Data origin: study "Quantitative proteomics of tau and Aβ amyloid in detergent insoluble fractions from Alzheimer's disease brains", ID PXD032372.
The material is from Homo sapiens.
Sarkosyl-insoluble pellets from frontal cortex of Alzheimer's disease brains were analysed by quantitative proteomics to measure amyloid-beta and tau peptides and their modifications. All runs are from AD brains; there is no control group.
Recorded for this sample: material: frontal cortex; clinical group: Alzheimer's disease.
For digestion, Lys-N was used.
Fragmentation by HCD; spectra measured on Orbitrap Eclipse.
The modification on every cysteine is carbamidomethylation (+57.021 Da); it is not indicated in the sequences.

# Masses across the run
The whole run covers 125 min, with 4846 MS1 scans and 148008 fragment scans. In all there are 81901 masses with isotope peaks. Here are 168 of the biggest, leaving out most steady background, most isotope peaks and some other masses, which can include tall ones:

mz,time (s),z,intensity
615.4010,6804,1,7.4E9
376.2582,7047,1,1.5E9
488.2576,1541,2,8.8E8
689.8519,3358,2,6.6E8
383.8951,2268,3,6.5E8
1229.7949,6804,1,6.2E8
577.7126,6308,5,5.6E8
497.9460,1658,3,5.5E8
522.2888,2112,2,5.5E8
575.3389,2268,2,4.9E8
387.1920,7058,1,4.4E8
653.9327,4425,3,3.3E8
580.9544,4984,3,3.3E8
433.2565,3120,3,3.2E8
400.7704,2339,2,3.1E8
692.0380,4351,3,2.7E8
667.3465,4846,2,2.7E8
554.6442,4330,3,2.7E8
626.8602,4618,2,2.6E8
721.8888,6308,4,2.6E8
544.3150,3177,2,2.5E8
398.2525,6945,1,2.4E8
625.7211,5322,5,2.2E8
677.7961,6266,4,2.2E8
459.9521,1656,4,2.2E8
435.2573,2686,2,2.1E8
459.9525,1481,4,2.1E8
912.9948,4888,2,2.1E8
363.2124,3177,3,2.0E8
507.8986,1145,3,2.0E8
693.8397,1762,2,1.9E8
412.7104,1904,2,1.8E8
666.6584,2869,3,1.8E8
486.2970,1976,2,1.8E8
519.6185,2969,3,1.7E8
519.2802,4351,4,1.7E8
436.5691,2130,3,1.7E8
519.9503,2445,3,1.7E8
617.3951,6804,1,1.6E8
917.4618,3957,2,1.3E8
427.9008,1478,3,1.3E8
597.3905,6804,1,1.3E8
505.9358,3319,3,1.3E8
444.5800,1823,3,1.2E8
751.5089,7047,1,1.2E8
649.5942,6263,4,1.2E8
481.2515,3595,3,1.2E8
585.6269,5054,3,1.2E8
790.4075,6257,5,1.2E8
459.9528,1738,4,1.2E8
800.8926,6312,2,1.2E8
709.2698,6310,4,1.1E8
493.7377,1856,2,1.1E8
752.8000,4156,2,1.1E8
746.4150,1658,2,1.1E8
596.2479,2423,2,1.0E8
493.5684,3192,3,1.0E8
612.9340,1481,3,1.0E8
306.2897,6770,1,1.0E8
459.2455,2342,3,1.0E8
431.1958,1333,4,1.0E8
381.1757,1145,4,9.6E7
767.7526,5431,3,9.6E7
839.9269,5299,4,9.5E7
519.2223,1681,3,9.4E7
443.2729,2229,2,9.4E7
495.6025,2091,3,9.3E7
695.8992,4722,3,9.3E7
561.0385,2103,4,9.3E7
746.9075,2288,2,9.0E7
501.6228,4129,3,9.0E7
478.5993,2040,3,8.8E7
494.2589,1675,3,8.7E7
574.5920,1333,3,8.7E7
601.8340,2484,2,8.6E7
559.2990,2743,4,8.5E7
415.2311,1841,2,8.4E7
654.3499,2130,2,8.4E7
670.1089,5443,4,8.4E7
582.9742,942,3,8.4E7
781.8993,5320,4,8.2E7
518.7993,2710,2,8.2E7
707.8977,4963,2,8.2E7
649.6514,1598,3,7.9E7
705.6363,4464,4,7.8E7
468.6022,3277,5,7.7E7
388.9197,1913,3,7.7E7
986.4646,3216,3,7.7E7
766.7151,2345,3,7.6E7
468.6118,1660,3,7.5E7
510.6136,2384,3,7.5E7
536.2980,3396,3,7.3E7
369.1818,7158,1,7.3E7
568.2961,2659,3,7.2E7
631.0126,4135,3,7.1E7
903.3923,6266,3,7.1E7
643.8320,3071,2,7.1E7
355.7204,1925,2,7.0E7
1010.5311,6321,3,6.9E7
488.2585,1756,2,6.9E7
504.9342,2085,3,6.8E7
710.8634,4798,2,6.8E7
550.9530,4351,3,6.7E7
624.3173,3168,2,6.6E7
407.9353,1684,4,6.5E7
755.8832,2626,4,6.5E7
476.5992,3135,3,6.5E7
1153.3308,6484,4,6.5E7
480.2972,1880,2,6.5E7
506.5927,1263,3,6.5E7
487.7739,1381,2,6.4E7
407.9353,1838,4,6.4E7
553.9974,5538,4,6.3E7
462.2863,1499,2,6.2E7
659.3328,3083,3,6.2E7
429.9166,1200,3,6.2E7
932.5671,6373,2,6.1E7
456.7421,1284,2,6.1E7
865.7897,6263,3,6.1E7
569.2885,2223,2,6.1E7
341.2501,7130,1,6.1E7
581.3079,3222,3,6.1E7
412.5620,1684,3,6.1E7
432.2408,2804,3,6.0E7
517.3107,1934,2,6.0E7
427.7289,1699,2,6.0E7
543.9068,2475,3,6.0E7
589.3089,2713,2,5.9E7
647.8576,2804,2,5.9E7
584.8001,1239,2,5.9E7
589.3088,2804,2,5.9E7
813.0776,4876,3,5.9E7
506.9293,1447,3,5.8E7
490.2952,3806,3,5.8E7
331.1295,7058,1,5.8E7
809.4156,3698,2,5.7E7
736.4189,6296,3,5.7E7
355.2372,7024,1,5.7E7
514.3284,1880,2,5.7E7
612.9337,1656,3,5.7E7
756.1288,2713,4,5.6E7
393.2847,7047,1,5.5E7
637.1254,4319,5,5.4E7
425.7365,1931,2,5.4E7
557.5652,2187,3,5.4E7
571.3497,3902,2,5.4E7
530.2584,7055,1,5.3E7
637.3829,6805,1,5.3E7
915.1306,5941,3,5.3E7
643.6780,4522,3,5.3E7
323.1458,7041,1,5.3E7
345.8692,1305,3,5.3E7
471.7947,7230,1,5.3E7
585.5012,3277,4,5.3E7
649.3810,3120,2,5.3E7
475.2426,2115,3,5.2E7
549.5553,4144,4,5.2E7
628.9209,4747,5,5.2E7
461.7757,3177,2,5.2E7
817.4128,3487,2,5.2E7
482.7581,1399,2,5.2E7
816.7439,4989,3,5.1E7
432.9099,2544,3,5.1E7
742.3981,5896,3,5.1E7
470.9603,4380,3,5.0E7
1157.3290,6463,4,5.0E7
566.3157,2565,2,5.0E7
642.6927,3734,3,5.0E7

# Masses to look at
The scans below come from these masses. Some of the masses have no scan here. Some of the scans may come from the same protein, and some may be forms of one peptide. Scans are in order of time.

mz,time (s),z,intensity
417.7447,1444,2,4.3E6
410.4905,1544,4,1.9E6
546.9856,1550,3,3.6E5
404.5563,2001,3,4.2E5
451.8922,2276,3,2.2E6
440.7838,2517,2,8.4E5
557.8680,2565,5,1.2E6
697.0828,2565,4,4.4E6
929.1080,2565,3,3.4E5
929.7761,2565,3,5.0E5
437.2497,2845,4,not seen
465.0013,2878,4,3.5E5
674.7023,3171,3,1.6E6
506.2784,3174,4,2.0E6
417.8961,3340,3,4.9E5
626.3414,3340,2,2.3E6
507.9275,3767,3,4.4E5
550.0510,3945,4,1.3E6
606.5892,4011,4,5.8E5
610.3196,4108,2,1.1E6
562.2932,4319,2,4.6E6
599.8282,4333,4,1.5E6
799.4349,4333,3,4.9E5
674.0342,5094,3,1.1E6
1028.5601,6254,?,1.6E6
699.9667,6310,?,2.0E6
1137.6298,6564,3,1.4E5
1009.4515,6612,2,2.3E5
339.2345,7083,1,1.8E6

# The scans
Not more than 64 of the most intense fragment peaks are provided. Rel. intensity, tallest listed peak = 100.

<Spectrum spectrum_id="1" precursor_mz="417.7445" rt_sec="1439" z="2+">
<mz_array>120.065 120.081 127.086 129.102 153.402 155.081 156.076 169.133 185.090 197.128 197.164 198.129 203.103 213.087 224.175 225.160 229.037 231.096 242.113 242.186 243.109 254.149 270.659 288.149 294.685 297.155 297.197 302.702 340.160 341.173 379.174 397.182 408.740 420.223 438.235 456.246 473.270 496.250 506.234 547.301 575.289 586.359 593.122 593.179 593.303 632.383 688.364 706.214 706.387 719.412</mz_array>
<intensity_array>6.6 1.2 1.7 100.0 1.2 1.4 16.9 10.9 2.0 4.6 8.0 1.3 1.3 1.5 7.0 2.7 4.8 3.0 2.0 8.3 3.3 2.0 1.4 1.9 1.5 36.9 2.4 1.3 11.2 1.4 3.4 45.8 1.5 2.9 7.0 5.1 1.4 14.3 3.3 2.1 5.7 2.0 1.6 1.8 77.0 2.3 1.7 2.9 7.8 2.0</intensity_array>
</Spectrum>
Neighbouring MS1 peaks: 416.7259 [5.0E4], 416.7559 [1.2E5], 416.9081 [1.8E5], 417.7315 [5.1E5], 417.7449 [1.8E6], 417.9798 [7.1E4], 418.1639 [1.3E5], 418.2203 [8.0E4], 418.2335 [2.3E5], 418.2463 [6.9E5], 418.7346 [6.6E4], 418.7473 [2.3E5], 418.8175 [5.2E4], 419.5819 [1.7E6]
Fragment ions: 156.076 y1 +H; 243.109 y2 +S; 340.160 y3 +P; 397.182 y4 +G; 496.250 y5 +V; 593.303 y6 +P; 297.155 y6++; 706.387 y7 +L; 242.186 b2 +KL; 379.174 y4-H2O; 575.289 y6-H2O; 288.149 y6-H2O++; 224.175 b2-H2O; 225.160 b2-NH3; 408.740 precursor-H2O++; 127.086 int(GP-CO); 155.081 int(GP); 169.133 int(PV-CO); 185.090 int(PS); 197.128 int(PV); 242.113 int(GPS); 254.149 int(PVG); 438.235 int(PVGPS); 198.129 int(PV) isotope
Candidates:
1. KLPVGPSH, very strong, 99%
From: NADH dehydrogenase [ubiquinone] 1 alpha subcomplex subunit 7 (NDUFA7, O95182)

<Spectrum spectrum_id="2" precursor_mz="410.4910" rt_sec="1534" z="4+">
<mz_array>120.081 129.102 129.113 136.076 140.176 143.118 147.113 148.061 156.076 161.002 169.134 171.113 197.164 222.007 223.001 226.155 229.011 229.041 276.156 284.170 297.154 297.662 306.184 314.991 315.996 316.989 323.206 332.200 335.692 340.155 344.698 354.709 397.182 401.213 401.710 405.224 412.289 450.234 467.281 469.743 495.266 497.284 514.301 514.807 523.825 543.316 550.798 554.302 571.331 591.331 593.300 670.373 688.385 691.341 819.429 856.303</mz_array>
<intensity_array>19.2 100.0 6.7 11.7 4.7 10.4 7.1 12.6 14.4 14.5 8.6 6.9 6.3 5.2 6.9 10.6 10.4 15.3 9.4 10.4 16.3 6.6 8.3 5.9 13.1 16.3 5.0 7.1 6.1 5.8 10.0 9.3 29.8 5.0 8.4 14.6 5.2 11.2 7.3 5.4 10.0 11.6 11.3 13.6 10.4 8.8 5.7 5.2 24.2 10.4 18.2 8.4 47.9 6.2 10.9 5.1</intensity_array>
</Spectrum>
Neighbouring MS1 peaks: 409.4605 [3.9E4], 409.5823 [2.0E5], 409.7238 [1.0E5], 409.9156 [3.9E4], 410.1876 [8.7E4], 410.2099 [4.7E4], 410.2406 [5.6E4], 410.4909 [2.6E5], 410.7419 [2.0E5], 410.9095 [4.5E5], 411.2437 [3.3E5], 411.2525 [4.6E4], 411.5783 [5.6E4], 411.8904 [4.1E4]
Relative to scan 1, the neutral mass is about 804.46 Da heavier. The peaks in common include that scan's y1, y3, y4, y6 and y6++.
Fragment ions: 156.076 y1 +H; 340.155 y3 +PS; 397.182 y4 +G; 593.300 y6 +PV; 297.154 y6++; 514.301 b4; 306.184 b5++ +P; 354.709 b6++ +P; 467.281 b8++ +PK; 523.825 b9++ +L; 688.385 y7-H2O; 344.698 y7-H2O++; 497.284 b4-NH3; 323.206 int(PPK); 129.113 Imm-R
Candidates:
1. KRTQPPPKLPVGPSH, very strong, 99%
From: NADH dehydrogenase [ubiquinone] 1 alpha subcomplex subunit 7 (NDUFA7, O95182)

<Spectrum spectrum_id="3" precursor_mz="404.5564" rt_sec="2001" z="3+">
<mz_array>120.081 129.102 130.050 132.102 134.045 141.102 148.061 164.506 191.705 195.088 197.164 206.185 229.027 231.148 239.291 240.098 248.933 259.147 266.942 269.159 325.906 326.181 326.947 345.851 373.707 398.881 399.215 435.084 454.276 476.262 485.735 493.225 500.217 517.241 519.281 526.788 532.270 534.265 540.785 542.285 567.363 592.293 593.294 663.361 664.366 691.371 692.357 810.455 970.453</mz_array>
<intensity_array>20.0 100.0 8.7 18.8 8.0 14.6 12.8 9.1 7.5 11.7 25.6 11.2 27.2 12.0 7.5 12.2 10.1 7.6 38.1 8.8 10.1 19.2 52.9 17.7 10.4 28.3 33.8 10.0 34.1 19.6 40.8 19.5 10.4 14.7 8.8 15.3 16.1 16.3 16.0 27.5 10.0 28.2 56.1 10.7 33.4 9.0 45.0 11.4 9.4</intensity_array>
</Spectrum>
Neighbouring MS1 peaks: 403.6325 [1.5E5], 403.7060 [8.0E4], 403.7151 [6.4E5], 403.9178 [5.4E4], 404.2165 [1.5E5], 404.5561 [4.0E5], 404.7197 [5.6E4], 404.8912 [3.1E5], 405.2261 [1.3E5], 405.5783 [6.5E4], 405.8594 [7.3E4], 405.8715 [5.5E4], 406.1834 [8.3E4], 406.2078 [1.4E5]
Fragment ions: 132.102 y1 +L; 269.159 y2 +H; 326.181 y3 +G; 454.276 y4 +K; 567.363 y5 +L; 810.455 y7 +DQ; 485.735 y8++ +C; 542.285 y9++ +I; 517.241 b4; 540.785 b9++; 500.217 b4-NH3; 532.270 b9-NH3++; 398.881 precursor-NH3+++; 399.215 precursor-NH3+++ isotope
Candidates:
1. KICDQLKGHL, very strong, 99%
From: Glycerol-3-phosphate dehydrogenase [NAD(+)], cytoplasmic (GPD1, P21695)

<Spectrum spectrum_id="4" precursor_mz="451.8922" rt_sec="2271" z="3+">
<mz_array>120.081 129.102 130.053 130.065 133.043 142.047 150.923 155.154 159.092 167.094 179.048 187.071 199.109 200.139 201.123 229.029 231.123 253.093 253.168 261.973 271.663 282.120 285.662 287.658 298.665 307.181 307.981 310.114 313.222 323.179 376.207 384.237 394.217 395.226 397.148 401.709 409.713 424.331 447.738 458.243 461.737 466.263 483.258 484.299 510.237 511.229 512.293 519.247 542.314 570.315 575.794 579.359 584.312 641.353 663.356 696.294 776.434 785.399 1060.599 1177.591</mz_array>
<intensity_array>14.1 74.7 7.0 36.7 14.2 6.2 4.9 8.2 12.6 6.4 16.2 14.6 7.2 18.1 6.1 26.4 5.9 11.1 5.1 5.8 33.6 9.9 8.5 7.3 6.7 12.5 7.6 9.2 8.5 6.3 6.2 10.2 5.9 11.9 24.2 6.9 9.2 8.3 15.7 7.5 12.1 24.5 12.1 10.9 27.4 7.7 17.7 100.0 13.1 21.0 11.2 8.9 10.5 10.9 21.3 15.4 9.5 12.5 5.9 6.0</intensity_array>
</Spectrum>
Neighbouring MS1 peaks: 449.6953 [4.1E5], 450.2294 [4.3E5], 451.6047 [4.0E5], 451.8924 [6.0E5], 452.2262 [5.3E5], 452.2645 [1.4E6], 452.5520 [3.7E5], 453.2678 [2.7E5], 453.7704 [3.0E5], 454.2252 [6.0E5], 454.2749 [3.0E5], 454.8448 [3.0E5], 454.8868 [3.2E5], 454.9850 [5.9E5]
Fragment ions: 384.237 b3 +LRN; 570.315 b4 +W; 285.662 b4++; 641.353 b5 +A; 785.399 b7 +SG; 461.737 b8++ +H; 519.247 b9++ +D; 575.794 b10++ +L; 187.071 y2-NH3; 696.294 y7-NH3; 253.168 b2-NH3; 282.120 int(SGH); 310.114 int(GHD); 397.148 int(SGHD); 159.092 Imm-W
Candidates:
1. LRNWASGHDLQG, very strong, 99%
From: NADH dehydrogenase [ubiquinone] 1 alpha subcomplex subunit 7 (NDUFA7, O95182)

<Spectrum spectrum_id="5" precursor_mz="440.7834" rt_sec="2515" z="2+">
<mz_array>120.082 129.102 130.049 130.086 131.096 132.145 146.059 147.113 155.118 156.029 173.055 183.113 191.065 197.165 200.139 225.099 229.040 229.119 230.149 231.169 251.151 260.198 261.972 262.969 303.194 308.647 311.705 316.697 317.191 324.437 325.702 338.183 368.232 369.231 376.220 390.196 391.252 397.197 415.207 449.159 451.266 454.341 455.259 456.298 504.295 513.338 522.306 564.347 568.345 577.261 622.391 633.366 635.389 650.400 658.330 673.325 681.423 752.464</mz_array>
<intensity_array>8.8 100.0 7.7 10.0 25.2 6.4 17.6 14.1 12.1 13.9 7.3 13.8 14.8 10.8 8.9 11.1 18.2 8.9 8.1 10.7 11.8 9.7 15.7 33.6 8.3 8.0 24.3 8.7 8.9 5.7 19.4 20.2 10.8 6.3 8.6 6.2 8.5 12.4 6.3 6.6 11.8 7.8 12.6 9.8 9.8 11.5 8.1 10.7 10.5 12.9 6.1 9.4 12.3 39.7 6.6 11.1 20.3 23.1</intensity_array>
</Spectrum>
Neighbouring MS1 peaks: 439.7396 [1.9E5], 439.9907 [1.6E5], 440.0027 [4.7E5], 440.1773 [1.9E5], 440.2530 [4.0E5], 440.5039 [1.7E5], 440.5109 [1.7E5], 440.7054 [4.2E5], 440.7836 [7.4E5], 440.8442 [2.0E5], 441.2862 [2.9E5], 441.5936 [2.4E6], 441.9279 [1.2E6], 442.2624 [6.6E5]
Fragment ions: 231.169 y2 +LV; 368.232 y3 +H; 455.259 y4 +S; 568.345 y5 +L; 681.423 y6 +I; 752.464 y7 +A; 200.139 b2 +KA; 513.338 b5 +ILS; 650.400 b6 +H; 325.702 b6++; 183.113 b2-NH3; 633.366 b6-NH3; 316.697 b6-H2O++; 317.191 b6-NH3++; 338.183 int(LSH); 451.266 int(ILSH)
Candidates:
1. KAILSHLV, very strong, 99%
From: DmX-like protein 2 (DMXL2, Q8TDJ6) (or a close relative)

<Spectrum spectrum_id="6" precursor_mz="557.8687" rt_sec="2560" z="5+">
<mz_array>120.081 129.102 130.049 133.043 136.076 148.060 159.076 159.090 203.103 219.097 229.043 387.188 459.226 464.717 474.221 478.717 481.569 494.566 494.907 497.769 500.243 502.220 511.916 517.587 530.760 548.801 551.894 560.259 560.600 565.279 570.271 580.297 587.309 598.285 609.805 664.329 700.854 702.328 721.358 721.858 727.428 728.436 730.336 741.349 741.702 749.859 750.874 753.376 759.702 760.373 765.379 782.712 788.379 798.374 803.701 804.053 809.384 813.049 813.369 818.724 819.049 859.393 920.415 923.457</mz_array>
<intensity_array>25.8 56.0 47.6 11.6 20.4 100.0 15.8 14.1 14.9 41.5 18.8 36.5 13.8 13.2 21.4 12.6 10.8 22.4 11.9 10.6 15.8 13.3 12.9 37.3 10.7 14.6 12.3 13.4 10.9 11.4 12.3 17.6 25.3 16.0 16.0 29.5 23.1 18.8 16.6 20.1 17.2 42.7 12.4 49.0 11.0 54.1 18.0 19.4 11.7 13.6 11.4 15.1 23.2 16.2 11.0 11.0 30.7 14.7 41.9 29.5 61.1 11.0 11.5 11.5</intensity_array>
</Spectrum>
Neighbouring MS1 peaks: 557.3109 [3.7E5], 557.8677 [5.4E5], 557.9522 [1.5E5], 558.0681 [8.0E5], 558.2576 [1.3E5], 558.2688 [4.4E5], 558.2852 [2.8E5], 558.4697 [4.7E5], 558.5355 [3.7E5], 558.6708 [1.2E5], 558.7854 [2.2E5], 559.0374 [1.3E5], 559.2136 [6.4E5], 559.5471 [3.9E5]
Fragment ions: 148.060 y1 +E; 219.097 y2 +A; 664.329 b11++; 721.358 b12++ +N; 749.859 b13++ +G; 500.243 b13+++; 920.415 b16++ +PED; 741.702 b19+++ +LNR; 765.379 b20+++ +A; 818.724 b21+++ +C; 130.049 y1-H2O; 702.328 y6-NH3; 741.349 b13-NH3++; 502.220 int(NRAC); 120.081 Imm-F; 133.043 Imm-C(cam); 721.858 b12++ isotope
Candidates:
1. KFQGIKHECQANGPEDLNRACIAE, strong, 90%
From: Destrin (DSTN, P60981)

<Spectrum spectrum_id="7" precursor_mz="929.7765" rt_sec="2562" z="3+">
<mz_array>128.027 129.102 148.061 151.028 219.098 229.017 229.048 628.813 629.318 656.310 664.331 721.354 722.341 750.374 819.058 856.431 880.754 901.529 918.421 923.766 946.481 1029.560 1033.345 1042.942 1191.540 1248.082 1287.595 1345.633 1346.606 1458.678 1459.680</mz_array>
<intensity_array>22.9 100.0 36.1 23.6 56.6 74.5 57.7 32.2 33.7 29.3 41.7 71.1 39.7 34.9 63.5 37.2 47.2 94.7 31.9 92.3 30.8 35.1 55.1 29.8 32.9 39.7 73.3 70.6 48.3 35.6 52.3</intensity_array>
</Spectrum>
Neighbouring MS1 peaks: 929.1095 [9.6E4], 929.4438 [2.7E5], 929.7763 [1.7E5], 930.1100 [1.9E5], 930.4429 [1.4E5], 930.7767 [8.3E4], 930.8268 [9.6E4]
Fragment ions: 148.061 y1 +E; 219.098 y2 +A; 946.481 y8; 1287.595 y11 +PED; 1458.678 y13 +NG; 1191.540 y21++; 628.813 b10++; 664.331 b11++ +A; 721.354 b12++ +N; 629.318 b10++ isotope; 1459.680 y13 isotope
Candidates:
1. KFQGIKHECQANGPEDLNRACIAE via the M+2 peak, strong, 85%
From: Destrin (DSTN, P60981)

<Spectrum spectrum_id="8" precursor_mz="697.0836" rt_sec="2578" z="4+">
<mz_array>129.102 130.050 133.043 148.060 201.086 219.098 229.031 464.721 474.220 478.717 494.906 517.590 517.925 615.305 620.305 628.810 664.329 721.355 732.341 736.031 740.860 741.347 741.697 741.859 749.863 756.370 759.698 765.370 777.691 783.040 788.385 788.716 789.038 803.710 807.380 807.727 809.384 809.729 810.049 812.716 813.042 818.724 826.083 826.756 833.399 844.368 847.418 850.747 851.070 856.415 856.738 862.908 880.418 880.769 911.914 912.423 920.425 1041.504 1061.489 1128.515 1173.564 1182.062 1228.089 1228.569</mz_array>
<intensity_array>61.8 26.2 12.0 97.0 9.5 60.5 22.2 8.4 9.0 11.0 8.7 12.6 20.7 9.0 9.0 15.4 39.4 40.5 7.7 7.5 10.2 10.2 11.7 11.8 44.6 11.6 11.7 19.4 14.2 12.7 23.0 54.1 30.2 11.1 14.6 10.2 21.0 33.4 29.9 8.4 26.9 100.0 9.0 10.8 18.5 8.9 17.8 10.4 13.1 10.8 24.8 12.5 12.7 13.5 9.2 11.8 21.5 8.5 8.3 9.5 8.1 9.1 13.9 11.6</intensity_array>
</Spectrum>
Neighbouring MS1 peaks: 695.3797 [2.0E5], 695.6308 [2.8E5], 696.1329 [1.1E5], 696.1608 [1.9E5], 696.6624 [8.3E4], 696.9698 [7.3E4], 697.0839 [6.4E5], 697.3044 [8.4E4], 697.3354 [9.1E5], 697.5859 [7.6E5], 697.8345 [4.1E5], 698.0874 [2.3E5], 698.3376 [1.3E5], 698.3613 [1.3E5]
Same neutral mass as scan 6, at another charge and at about the same time. Recurring here: that scan's b12++, b13++, b16++, b19+++, b20+++, b21+++, y1 and y2.
Fragment ions: 148.060 y1 +E; 219.098 y2 +A; 833.399 y7; 1061.489 y9 +DL; 628.810 b10++; 664.329 b11++ +A; 721.355 b12++ +N; 749.863 b13++ +G; 862.908 b15++ +PE; 920.425 b16++ +D; 741.697 b19+++ +LNR; 765.370 b20+++ +A; 818.724 b21+++ +C; 856.415 b22+++ +I; 130.050 y1-H2O; 201.086 y2-H2O; 620.305 b10-NH3++; 740.860 b13-H2O++; 741.347 b13-NH3++; 911.914 b16-NH3++; 133.043 Imm-C(cam); 912.423 b16-NH3++ isotope
Candidates:
1. KFQGIKHECQANGPEDLNRACIAE, very strong, 99%
From: Destrin (DSTN, P60981)

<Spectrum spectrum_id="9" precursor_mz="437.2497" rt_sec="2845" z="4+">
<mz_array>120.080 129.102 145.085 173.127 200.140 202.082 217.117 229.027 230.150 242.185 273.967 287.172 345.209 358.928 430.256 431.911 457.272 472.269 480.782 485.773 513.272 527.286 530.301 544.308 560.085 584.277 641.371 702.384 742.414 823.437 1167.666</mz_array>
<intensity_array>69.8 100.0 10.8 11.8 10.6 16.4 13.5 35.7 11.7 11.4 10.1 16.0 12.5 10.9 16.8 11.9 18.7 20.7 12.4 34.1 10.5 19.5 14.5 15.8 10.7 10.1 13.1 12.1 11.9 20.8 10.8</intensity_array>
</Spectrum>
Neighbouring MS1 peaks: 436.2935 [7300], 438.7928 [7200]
Fragment ions: 217.117 y2 +TP; 345.209 y3 +K; 287.172 b3 +KGT; 513.272 b5 +PE; 641.371 b6 +K; 544.308 b10++; 485.773 b9-H2O++; 702.384 int(PEKVFT); 120.080 Imm-F
Candidates:
1. KGTPEKVFTVSNIKTP, strong, 90%
From: Synaptic vesicle glycoprotein 2B (SV2B, Q7L1I2)

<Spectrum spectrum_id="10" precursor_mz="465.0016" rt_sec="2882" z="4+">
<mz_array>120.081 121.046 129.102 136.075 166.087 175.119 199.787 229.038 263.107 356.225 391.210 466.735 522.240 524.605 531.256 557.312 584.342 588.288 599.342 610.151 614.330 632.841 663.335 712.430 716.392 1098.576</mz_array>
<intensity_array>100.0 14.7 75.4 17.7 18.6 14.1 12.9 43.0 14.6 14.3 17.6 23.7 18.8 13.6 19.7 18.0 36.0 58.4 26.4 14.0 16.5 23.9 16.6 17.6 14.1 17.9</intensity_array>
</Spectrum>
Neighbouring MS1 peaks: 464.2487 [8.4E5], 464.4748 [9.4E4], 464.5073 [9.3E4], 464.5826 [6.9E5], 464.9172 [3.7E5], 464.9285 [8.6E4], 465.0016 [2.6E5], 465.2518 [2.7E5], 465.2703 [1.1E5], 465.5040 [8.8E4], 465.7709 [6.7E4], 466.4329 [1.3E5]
Fragment ions: 588.288 y4; 716.392 y5 +K; 466.735 y7++ +TD; 531.256 y8++ +E; 356.225 b3 +KQV; 584.342 b5 +ID; 120.081 b2-H2O++
Candidates:
1. KQVIDVLETDKHFRE, strong, 90%
From: Nucleobindin-2 (NUCB2, P80303)

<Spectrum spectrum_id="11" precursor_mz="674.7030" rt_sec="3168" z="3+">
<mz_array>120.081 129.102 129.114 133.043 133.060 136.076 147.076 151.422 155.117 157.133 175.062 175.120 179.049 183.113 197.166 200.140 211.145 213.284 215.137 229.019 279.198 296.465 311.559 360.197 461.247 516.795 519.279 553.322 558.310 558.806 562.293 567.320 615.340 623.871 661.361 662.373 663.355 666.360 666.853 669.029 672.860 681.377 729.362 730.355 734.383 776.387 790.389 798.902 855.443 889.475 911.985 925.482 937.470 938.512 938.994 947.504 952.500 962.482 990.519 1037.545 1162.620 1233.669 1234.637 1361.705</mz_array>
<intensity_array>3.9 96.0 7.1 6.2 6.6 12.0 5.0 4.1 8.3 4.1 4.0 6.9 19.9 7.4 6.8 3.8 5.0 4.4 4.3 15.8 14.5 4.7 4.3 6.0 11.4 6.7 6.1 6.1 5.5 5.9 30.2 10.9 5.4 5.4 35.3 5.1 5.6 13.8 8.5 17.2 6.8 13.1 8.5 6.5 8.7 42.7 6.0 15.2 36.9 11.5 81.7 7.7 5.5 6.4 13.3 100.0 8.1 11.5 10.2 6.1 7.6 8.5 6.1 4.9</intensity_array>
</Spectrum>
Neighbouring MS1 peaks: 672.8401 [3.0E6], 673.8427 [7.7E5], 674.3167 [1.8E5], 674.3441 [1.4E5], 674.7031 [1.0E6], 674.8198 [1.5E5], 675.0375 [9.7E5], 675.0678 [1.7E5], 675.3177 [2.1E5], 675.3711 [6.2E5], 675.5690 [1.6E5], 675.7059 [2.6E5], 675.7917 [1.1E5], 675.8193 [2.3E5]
Fragment ions: 175.120 y1 +R; 360.197 y3 +GQ; 461.247 y4 +T; 562.293 y5 +T; 661.361 y6 +V; 776.387 y7 +D; 889.475 y8 +L; 990.519 y9 +T; 734.383 y13++; 798.902 y14++ +E; 855.443 y15++ +L; 911.985 y16++ +L; 947.504 y17++ +A; 200.140 b2 +KA; 516.795 b9++; 567.320 b10++ +T; 681.377 b12++ +LD; 790.389 y14-NH3++; 938.512 y17-H2O++; 938.994 y17-NH3++; 183.113 b2-NH3; 558.310 b10-H2O++; 558.806 b10-NH3++; 615.340 b11-NH3++; 672.860 b12-NH3++; 669.029 precursor-NH3+++; 215.137 int(TL); 129.114 Imm-R; 136.076 Imm-Y
Candidates:
1. KALLERTGYTLDVTTGQR, very strong, 99%
From: Heterogeneous nuclear ribonucleoprotein R (HNRNPR, O43390) (or a close relative)

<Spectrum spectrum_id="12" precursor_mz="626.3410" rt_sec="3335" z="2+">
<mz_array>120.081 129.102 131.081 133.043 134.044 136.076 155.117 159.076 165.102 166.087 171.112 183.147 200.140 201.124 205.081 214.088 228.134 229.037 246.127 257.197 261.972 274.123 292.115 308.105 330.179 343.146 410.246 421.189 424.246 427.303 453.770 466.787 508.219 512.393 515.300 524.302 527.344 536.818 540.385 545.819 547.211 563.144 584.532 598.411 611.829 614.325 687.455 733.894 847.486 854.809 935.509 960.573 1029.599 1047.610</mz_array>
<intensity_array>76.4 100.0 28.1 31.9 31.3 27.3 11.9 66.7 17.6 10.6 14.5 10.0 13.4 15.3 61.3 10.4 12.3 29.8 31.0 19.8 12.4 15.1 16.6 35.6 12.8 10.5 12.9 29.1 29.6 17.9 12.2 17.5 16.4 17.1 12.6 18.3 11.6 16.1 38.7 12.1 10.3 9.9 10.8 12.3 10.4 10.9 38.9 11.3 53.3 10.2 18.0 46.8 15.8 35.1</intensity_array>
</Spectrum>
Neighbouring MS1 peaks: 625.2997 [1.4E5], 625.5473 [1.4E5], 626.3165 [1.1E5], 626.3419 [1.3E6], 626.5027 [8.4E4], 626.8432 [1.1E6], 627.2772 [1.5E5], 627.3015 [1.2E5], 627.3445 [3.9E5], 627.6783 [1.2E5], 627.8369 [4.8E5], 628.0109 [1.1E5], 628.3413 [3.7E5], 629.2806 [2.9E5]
Fragment ions: 134.044 y1 +D; 205.081 y2 +A; 292.115 y3 +S; 257.197 b2 +KK; 427.303 b4 +AV; 540.385 b5 +I; 687.455 b6 +F; 847.486 b7 +C; 424.246 b7++; 960.573 b8 +L; 1047.610 b9 +S; 524.302 b9++; 547.211 y5-H2O; 1029.599 b9-H2O; 515.300 b9-H2O++; 512.393 a5; 131.081 int(SA-CO); 159.076 int(SA); 171.112 int(AV); 200.140 int(KA); 201.124 int(LS); 246.127 int(CL-CO); 274.123 int(CL); 308.105 int(FC); 421.189 int(IFC); 508.219 int(FCLS); 120.081 Imm-F; 133.043 Imm-C(cam)
Candidates:
1. KKAVIFCLSAD, very strong, 99%
From: Destrin (DSTN, P60981)

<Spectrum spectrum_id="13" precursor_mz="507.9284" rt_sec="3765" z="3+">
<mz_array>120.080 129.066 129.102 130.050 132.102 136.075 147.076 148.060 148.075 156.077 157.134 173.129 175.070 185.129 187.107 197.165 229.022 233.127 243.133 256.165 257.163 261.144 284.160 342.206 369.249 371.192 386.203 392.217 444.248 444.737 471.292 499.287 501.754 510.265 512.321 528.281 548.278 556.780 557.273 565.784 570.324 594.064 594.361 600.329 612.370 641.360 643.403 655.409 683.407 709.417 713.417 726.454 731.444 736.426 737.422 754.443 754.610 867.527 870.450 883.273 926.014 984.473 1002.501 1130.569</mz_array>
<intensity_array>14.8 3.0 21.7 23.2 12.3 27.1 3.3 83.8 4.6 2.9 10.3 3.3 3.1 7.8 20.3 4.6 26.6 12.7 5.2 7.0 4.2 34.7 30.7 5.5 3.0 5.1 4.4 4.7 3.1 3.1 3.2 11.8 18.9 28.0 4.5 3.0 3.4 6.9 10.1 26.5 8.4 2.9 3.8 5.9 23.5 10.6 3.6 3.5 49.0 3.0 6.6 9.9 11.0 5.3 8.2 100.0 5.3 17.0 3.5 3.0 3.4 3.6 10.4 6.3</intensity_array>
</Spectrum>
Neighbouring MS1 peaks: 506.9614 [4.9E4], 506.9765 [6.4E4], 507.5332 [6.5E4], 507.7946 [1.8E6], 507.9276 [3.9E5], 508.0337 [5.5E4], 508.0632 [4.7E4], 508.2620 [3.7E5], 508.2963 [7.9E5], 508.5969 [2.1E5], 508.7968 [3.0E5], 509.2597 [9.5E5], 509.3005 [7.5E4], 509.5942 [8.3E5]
Fragment ions: 132.102 y1 +L; 392.217 y3 +PY; 471.292 b3 +KRW; 600.329 b4 +E; 713.417 b5 +L; 444.248 b7++ +SS; 1002.501 b8 +D; 501.754 b8++; 1130.569 b9 +Q; 565.784 b9++; 870.450 b7-NH3; 984.473 b8-H2O; 556.780 b9-H2O++; 557.273 b9-NH3++; 136.075 Imm-Y
Candidates:
1. KRWELSSDQPYL, very strong, 99%
From: NADH dehydrogenase [ubiquinone] 1 alpha subcomplex subunit 7 (NDUFA7, O95182)
Probable second peptide in the scan: KQEILAALE/2 at m/z 507.79, with 148.060 y1; 257.163 b2; 261.144 y2; 386.203 b3; 499.287 b4; 612.370 b5; 683.407 b6

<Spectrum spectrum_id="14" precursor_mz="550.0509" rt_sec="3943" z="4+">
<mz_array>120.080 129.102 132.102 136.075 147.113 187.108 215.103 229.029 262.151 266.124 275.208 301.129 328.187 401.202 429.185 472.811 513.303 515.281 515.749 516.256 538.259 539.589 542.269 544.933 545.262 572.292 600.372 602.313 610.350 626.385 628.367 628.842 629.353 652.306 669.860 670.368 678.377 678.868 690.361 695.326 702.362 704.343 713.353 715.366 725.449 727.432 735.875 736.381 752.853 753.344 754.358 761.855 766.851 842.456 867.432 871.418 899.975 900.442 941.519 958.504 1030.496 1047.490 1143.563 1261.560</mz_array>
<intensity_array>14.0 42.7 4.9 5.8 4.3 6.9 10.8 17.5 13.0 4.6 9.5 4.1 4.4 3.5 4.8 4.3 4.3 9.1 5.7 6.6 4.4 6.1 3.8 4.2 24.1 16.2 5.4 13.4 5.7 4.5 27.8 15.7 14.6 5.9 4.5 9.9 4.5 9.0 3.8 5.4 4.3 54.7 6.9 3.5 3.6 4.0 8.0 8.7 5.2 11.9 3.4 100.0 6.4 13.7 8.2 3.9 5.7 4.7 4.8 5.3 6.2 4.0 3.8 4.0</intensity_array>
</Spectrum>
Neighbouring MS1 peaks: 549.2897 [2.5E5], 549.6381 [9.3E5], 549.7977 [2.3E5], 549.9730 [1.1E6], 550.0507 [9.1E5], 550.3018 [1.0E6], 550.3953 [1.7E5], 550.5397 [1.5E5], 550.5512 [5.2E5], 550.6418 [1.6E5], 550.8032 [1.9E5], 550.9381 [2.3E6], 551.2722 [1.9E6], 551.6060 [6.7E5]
Fragment ions: 147.113 y1 +K; 275.208 y2 +K; 602.313 y5 +PDD; 867.432 y7 +HQ; 1030.496 y8 +Y; 515.749 y8++; 1143.563 y9 +L; 572.292 y9++; 628.842 y10++ +I; 678.377 y11++ +V; 735.875 y12++ +D; 690.361 y18+++; 515.281 b5; 628.367 b6 +L; 727.432 b7 +V; 842.456 b8 +D; 941.519 b9 +V; 129.102 y1-H2O; 187.108 y3-NH3++; 713.353 y6-NH3; 669.860 y11-NH3++; 610.350 b6-H2O; 600.372 a6; 328.187 int(LVD); 401.202 int(TEGL); 429.185 int(YHQ); 542.269 int(LYHQ); 136.075 Imm-Y; 516.256 y8++ isotope; 736.381 y12++ isotope
Candidates:
1. KVTEGLVDVILYHQPDDKK, very strong, 99%
From: Heterogeneous nuclear ribonucleoprotein R (HNRNPR, O43390)

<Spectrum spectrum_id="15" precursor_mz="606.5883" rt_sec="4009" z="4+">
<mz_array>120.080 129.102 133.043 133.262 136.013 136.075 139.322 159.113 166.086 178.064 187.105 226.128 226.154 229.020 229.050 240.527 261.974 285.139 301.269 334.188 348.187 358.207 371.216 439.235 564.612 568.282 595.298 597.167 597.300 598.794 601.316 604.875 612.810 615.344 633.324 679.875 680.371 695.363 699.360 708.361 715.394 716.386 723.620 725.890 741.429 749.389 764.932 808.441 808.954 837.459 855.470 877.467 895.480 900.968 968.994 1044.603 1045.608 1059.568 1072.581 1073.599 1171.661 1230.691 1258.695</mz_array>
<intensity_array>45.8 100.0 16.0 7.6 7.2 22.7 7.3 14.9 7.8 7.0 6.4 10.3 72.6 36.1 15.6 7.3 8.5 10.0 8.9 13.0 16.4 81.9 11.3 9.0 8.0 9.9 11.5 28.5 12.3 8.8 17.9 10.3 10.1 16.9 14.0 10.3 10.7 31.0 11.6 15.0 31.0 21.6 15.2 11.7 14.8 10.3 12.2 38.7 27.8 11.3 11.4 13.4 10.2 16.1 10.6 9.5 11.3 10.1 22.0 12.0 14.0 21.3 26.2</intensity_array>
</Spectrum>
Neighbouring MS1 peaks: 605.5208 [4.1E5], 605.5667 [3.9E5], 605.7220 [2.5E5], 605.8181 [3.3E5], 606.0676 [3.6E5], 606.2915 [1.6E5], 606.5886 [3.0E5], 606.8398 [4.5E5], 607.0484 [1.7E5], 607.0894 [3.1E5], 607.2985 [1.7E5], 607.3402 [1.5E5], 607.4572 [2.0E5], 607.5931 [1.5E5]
Fragment ions: 358.207 y3 +PKN; 615.344 y6 +GSI; 679.875 y12++; 715.394 y13++ +A; 764.932 y14++ +V; 695.363 b6; 348.187 b6++; 808.441 b7 +I; 895.480 b8 +S; 855.470 b15++; 877.467 b8-H2O; 439.235 b8-H2O++; 716.386 b13-H2O++; 120.080 Imm-F; 133.043 Imm-C(cam); 680.371 y12++ isotope
Candidates:
1. KHLGVCISVANNRLFVGSIPKN, strong, 90%
From: Heterogeneous nuclear ribonucleoprotein R (HNRNPR, O43390)

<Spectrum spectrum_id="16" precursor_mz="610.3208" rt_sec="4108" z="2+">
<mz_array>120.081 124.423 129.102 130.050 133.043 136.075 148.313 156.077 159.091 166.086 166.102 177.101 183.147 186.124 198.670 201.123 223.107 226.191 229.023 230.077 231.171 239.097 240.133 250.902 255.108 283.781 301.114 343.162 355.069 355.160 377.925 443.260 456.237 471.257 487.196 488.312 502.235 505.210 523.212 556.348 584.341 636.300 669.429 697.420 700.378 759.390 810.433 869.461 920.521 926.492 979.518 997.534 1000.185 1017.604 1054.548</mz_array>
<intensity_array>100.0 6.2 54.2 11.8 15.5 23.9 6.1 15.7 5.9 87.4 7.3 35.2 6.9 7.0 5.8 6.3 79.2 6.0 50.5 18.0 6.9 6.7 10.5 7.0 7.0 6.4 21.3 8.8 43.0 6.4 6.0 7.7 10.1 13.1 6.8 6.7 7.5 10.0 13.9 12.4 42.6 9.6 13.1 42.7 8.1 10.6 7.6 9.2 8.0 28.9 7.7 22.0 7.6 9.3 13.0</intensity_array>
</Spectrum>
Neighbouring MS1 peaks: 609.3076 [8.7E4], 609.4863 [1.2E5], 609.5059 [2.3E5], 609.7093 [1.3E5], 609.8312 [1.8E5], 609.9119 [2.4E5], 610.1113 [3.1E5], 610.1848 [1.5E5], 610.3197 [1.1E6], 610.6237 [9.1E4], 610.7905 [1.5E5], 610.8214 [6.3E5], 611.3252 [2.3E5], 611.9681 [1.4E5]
Fragment ions: 166.086 y1 +F; 223.107 y2 +G; 523.212 y6; 636.300 y7 +I; 471.257 b4; 584.341 b5 +L; 697.420 b6 +I; 869.461 b8 +GD; 926.492 b9 +G; 997.534 b10 +A; 1054.548 b11 +G; 505.210 y6-H2O; 240.133 b2-H2O; 355.160 b3-NH3; 979.518 b10-H2O; 443.260 a4; 556.348 a5; 669.429 a6; 230.077 int(GDG); 301.114 int(GDGA); 343.162 int(ENV); 120.081 Imm-F
Candidates:
1. KENVLIGDGAGF, very strong, 99%
From: Medium-chain specific acyl-CoA dehydrogenase, mitochondrial (ACADM, P11310)

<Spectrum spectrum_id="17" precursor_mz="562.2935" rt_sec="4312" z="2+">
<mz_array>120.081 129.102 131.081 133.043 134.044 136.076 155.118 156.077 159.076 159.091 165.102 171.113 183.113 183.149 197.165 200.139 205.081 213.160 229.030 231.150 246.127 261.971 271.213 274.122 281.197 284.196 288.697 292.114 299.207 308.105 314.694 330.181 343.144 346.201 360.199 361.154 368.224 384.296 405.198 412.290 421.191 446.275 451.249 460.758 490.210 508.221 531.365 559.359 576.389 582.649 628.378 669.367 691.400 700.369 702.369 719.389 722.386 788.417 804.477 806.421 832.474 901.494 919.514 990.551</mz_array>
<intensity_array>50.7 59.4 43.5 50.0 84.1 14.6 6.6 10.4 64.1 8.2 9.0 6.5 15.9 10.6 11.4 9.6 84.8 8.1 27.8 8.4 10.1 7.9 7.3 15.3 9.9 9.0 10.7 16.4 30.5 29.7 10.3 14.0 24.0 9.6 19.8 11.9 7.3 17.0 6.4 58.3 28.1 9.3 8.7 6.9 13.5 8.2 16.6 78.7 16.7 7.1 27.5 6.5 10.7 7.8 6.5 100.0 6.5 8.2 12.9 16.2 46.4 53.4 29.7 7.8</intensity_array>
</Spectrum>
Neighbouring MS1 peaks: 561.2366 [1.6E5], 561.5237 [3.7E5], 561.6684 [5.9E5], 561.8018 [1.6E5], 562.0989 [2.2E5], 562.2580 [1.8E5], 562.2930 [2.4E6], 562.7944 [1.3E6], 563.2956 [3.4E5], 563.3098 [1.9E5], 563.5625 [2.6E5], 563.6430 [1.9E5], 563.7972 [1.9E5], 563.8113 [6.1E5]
Compared with scan 12, this peptide measures about 128.10 Da lighter. The peaks in common include scan 12's y1, y2 and y3. Moved by the same mass, divided by the ion's charge: scan 12's b4 to 299.207 (b3 here), b5 to 412.290 (b4 here), b6 to 559.359 (b5 here), b7 to 719.389 (b6 here), b7++ to 360.199 (b6++ here).
Fragment ions: 134.044 y1 +D; 205.081 y2 +A; 292.114 y3 +S; 405.198 y4 +L; 200.139 b2 +KA; 299.207 b3 +V; 412.290 b4 +I; 559.359 b5 +F; 719.389 b6 +C; 360.199 b6++; 832.474 b7 +L; 919.514 b8 +S; 990.551 b9 +A; 183.113 b2-NH3; 281.197 b3-H2O; 702.369 b6-NH3; 901.494 b8-H2O; 451.249 b8-H2O++; 271.213 a3; 384.296 a4; 531.365 a5; 691.400 a6; 804.477 a7; 131.081 int(SA-CO); 159.076 int(SA); 171.113 int(AV); 213.160 int(VI); 246.127 int(CL-CO); 274.122 int(CL); 284.196 int(AVI); 308.105 int(FC); 343.144 int(CLS-H2O); 361.154 int(CLS); 421.191 int(IFC); 508.221 int(FCLS); 120.081 Imm-F; 133.043 Imm-C(cam)
Candidates:
1. KAVIFCLSAD, very strong, 99%
From: Destrin (DSTN, P60981)

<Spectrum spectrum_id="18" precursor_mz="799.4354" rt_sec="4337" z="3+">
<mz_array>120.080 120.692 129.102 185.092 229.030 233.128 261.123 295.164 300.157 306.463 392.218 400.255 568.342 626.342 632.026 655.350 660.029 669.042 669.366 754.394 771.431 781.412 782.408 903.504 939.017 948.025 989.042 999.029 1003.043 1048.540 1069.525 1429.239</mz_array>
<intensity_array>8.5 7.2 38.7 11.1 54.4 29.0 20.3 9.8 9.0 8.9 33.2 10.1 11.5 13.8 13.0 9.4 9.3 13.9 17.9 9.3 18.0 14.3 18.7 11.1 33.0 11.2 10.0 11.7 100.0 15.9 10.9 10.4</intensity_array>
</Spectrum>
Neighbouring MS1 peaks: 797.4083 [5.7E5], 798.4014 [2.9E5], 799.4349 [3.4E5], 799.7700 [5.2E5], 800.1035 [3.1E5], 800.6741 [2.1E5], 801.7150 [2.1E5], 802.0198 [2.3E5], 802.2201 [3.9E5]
Against scan 13, the neutral mass is about 874.52 Da heavier. Shared peaks include scan 13's y3. Shifted by that mass, divided by the ion's charge: scan 13's b8++ to 939.017 (b17++ here), b9++ to 1003.043 (b18++ here).
Fragment ions: 295.164 y2 +YL; 392.218 y3 +P; 999.029 y17++; 400.255 b4; 568.342 b6 +PA; 939.017 b17++; 1003.043 b18++ +Q
Candidates:
1. KAVTPAPPIKRWELSSDQPYL, strong, 90%
From: NADH dehydrogenase [ubiquinone] 1 alpha subcomplex subunit 7 (NDUFA7, O95182)

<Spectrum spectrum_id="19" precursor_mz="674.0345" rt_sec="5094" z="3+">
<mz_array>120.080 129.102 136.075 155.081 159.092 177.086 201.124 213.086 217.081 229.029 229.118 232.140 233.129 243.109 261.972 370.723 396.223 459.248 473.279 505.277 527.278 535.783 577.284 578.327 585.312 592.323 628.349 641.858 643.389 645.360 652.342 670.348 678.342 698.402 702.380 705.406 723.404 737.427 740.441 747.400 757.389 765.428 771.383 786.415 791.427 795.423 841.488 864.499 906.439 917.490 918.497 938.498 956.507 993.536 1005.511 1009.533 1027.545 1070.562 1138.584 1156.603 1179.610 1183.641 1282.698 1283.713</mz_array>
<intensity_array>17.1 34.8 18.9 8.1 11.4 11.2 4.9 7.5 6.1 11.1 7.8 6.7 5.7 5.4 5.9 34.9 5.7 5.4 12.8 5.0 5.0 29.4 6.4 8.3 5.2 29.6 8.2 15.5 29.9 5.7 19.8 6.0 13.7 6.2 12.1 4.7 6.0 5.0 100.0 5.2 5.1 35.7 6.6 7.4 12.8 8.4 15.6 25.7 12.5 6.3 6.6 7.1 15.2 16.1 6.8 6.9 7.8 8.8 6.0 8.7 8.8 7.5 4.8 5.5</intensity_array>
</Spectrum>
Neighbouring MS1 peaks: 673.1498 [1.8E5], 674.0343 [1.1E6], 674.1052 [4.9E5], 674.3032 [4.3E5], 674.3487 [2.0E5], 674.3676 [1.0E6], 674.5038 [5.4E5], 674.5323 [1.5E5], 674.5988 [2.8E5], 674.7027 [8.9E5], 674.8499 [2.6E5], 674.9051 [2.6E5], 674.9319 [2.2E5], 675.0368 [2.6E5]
Fragment ions: 232.140 y2 +GR; 473.279 y4 +QI; 643.389 y6 +GI; 740.441 y7 +P; 370.723 y7++; 841.488 y8 +T; 956.507 y9 +D; 1027.545 y10 +A; 1156.603 y11 +E; 505.277 b5; 652.342 b6 +F; 765.428 b7 +I; 864.499 b8 +V; 993.536 b9 +E; 1179.610 b11 +AD; 723.404 y7-NH3; 938.498 y9-H2O; 1009.533 y10-H2O; 1138.584 y11-H2O; 155.081 int(PG); 201.124 int(VE-CO); 217.081 int(DT); 229.118 int(VE); 396.223 int(PGIQ); 120.080 Imm-F
Candidates:
1. KAFTGFIVEADTPGIQIGR, very strong, 99%
From: Medium-chain specific acyl-CoA dehydrogenase, mitochondrial (ACADM, P11310)

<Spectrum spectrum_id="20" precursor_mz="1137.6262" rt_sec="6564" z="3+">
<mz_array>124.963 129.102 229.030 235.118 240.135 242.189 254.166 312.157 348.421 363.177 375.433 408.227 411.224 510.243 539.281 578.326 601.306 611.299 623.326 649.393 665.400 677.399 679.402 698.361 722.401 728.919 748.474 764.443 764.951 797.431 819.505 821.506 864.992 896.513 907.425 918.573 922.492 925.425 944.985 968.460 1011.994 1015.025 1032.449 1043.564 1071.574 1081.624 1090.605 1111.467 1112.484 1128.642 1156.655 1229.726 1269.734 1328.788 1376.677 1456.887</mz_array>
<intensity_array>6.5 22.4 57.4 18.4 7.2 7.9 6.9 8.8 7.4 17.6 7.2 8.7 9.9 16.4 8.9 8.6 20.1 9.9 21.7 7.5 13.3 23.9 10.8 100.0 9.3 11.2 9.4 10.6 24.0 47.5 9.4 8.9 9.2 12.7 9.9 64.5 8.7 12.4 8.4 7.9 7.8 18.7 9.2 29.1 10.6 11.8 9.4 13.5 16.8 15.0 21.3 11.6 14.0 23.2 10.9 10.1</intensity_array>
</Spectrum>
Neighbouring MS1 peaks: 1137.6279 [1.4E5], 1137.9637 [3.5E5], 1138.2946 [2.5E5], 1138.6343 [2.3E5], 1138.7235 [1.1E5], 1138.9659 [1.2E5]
Fragment ions: 601.306 y5; 698.361 y6 +P; 797.431 y7 +V; 896.513 y8 +V; 1043.564 y9 +F; 1156.655 y10 +I; 1269.734 y11 +L; 242.189 b2 +KL; 649.393 b6; 748.474 b7 +V; 819.505 b8 +A; 918.573 b9 +V; 1229.726 b12 +PDV; 1328.788 b13 +V; 728.919 b14++ +Q; 764.443 b15++ +A; 1015.025 b20++; 1071.574 b21++ +I; 235.118 int(PH); 312.157 int(VPD); 363.177 int(PHQ); 411.224 int(VPDV); 510.243 int(PHQF); 539.281 int(PDVVQ); 578.326 int(PPNVVA); 623.326 int(PHQFI)
Candidates:
1. KLPPNVVAVPDVVQAAEDADILIFVVPHQFIG, very strong, 99%
From: Glycerol-3-phosphate dehydrogenase [NAD(+)], cytoplasmic (GPD1, P21695)

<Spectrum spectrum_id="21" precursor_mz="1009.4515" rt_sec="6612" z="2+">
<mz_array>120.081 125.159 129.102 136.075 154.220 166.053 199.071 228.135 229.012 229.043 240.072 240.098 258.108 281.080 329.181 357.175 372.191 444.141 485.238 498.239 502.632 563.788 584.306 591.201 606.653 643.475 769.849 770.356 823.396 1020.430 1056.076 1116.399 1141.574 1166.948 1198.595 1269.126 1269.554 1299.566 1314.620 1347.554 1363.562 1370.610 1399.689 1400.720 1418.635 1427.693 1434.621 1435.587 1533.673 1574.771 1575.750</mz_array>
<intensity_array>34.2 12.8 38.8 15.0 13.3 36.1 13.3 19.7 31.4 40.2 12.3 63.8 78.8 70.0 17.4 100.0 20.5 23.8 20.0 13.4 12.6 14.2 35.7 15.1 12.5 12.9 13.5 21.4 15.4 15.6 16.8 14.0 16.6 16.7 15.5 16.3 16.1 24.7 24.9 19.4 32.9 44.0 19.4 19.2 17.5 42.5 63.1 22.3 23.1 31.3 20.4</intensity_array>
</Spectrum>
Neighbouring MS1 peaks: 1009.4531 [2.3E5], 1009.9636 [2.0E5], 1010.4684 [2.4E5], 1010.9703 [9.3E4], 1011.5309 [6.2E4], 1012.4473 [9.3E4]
Fragment ions: 166.053 y1 +M[+15.9949]; 281.080 y2 +D; 444.141 y3 +Y; 591.201 y4 +F; 1020.430 y7 +CRI; 1363.562 y10 +DEV; 1434.621 y11 +A; 1533.673 y12 +V; 258.108 b3 +[+42.0106]-ASG; 357.175 b4 +V; 485.238 b5 +Q; 584.306 b6 +V; 770.356 b8 +AD; 1314.620 b12; 1427.693 b13 +I; 1574.771 b14 +F; 1299.566 y10-CH4SO; 1370.610 y11-CH4SO; 240.098 b3-H2O; 329.181 a4; 228.135 int(VQ); 372.191 int(SGVQ); 120.081 Imm-F; 136.075 Imm-Y
Candidates:
1. [+42.0106]-ASGVQVADEVCRIFYDM[+15.9949], very strong, 99%
From: Destrin (DSTN, P60981)

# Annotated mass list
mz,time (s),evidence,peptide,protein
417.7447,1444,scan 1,KLPVGPSH,NDUFA7
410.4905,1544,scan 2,KRTQPPPKLPVGPSH,NDUFA7
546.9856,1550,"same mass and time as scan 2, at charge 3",KRTQPPPKLPVGPSH,NDUFA7
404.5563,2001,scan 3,KICDQLKGHL,GPD1
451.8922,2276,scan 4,LRNWASGHDLQG,NDUFA7
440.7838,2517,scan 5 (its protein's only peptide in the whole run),KAILSHLV,DMXL2 (or a close relative) (rests on one peptide)
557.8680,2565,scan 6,KFQGIKHECQANGPEDLNRACIAE,DSTN
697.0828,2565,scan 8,KFQGIKHECQANGPEDLNRACIAE,DSTN
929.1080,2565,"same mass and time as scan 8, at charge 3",KFQGIKHECQANGPEDLNRACIAE,DSTN
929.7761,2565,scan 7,KFQGIKHECQANGPEDLNRACIAE via the M+2 peak,DSTN
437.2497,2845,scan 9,KGTPEKVFTVSNIKTP,SV2B
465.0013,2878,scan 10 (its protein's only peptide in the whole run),KQVIDVLETDKHFRE,NUCB2 (rests on one peptide)
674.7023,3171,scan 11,KALLERTGYTLDVTTGQR,HNRNPR (or a close relative)
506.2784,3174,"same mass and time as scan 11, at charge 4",KALLERTGYTLDVTTGQR,HNRNPR (or a close relative)
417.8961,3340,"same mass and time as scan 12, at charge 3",KKAVIFCLSAD,DSTN
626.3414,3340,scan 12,KKAVIFCLSAD,DSTN
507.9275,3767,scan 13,KRWELSSDQPYL,NDUFA7
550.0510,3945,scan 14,KVTEGLVDVILYHQPDDKK,HNRNPR
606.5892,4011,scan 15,KHLGVCISVANNRLFVGSIPKN,HNRNPR
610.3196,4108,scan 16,KENVLIGDGAGF,ACADM
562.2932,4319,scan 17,KAVIFCLSAD,DSTN
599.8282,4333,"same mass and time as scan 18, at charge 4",KAVTPAPPIKRWELSSDQPYL,NDUFA7
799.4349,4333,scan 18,KAVTPAPPIKRWELSSDQPYL,NDUFA7
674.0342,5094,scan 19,KAFTGFIVEADTPGIQIGR,ACADM
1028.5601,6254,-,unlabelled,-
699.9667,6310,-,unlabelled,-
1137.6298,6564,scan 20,KLPPNVVAVPDVVQAAEDADILIFVVPHQFIG,GPD1
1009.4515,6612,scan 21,[+42.0106]-ASGVQVADEVCRIFYDM[+15.9949],DSTN
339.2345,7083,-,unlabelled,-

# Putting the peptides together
- Scans 1, 2, 4, 13 and 18: 5 peptides of NADH dehydrogenase [ubiquinone] 1 alpha subcomplex subunit 7 (NDUFA7, O95182). These scans cover residues 11-22, 33-47 and 93-113 of its 113 residues.
- Scans 3 and 20: 2 peptides of Glycerol-3-phosphate dehydrogenase [NAD(+)], cytoplasmic (GPD1, P21695). These scans cover residues 68-109 of its 349 residues.
- Scans 6, 7, 8, 12, 17 and 21: 4 peptides of Destrin (DSTN, P60981). These scans cover residues 2-18, 33-43 and 127-150 of its 165 residues.
- Scans 11, 14 and 15: 3 peptides of Heterogeneous nuclear ribonucleoprotein R (HNRNPR, O43390). These scans cover residues 128-145, 235-256 and 268-286 of its 633 residues. 1 of the peptides could also come from a close relative.
- Scans 16 and 19: 2 peptides of Medium-chain specific acyl-CoA dehydrogenase, mitochondrial (ACADM, P11310). These scans cover residues 217-235 and 259-270 of its 421 residues.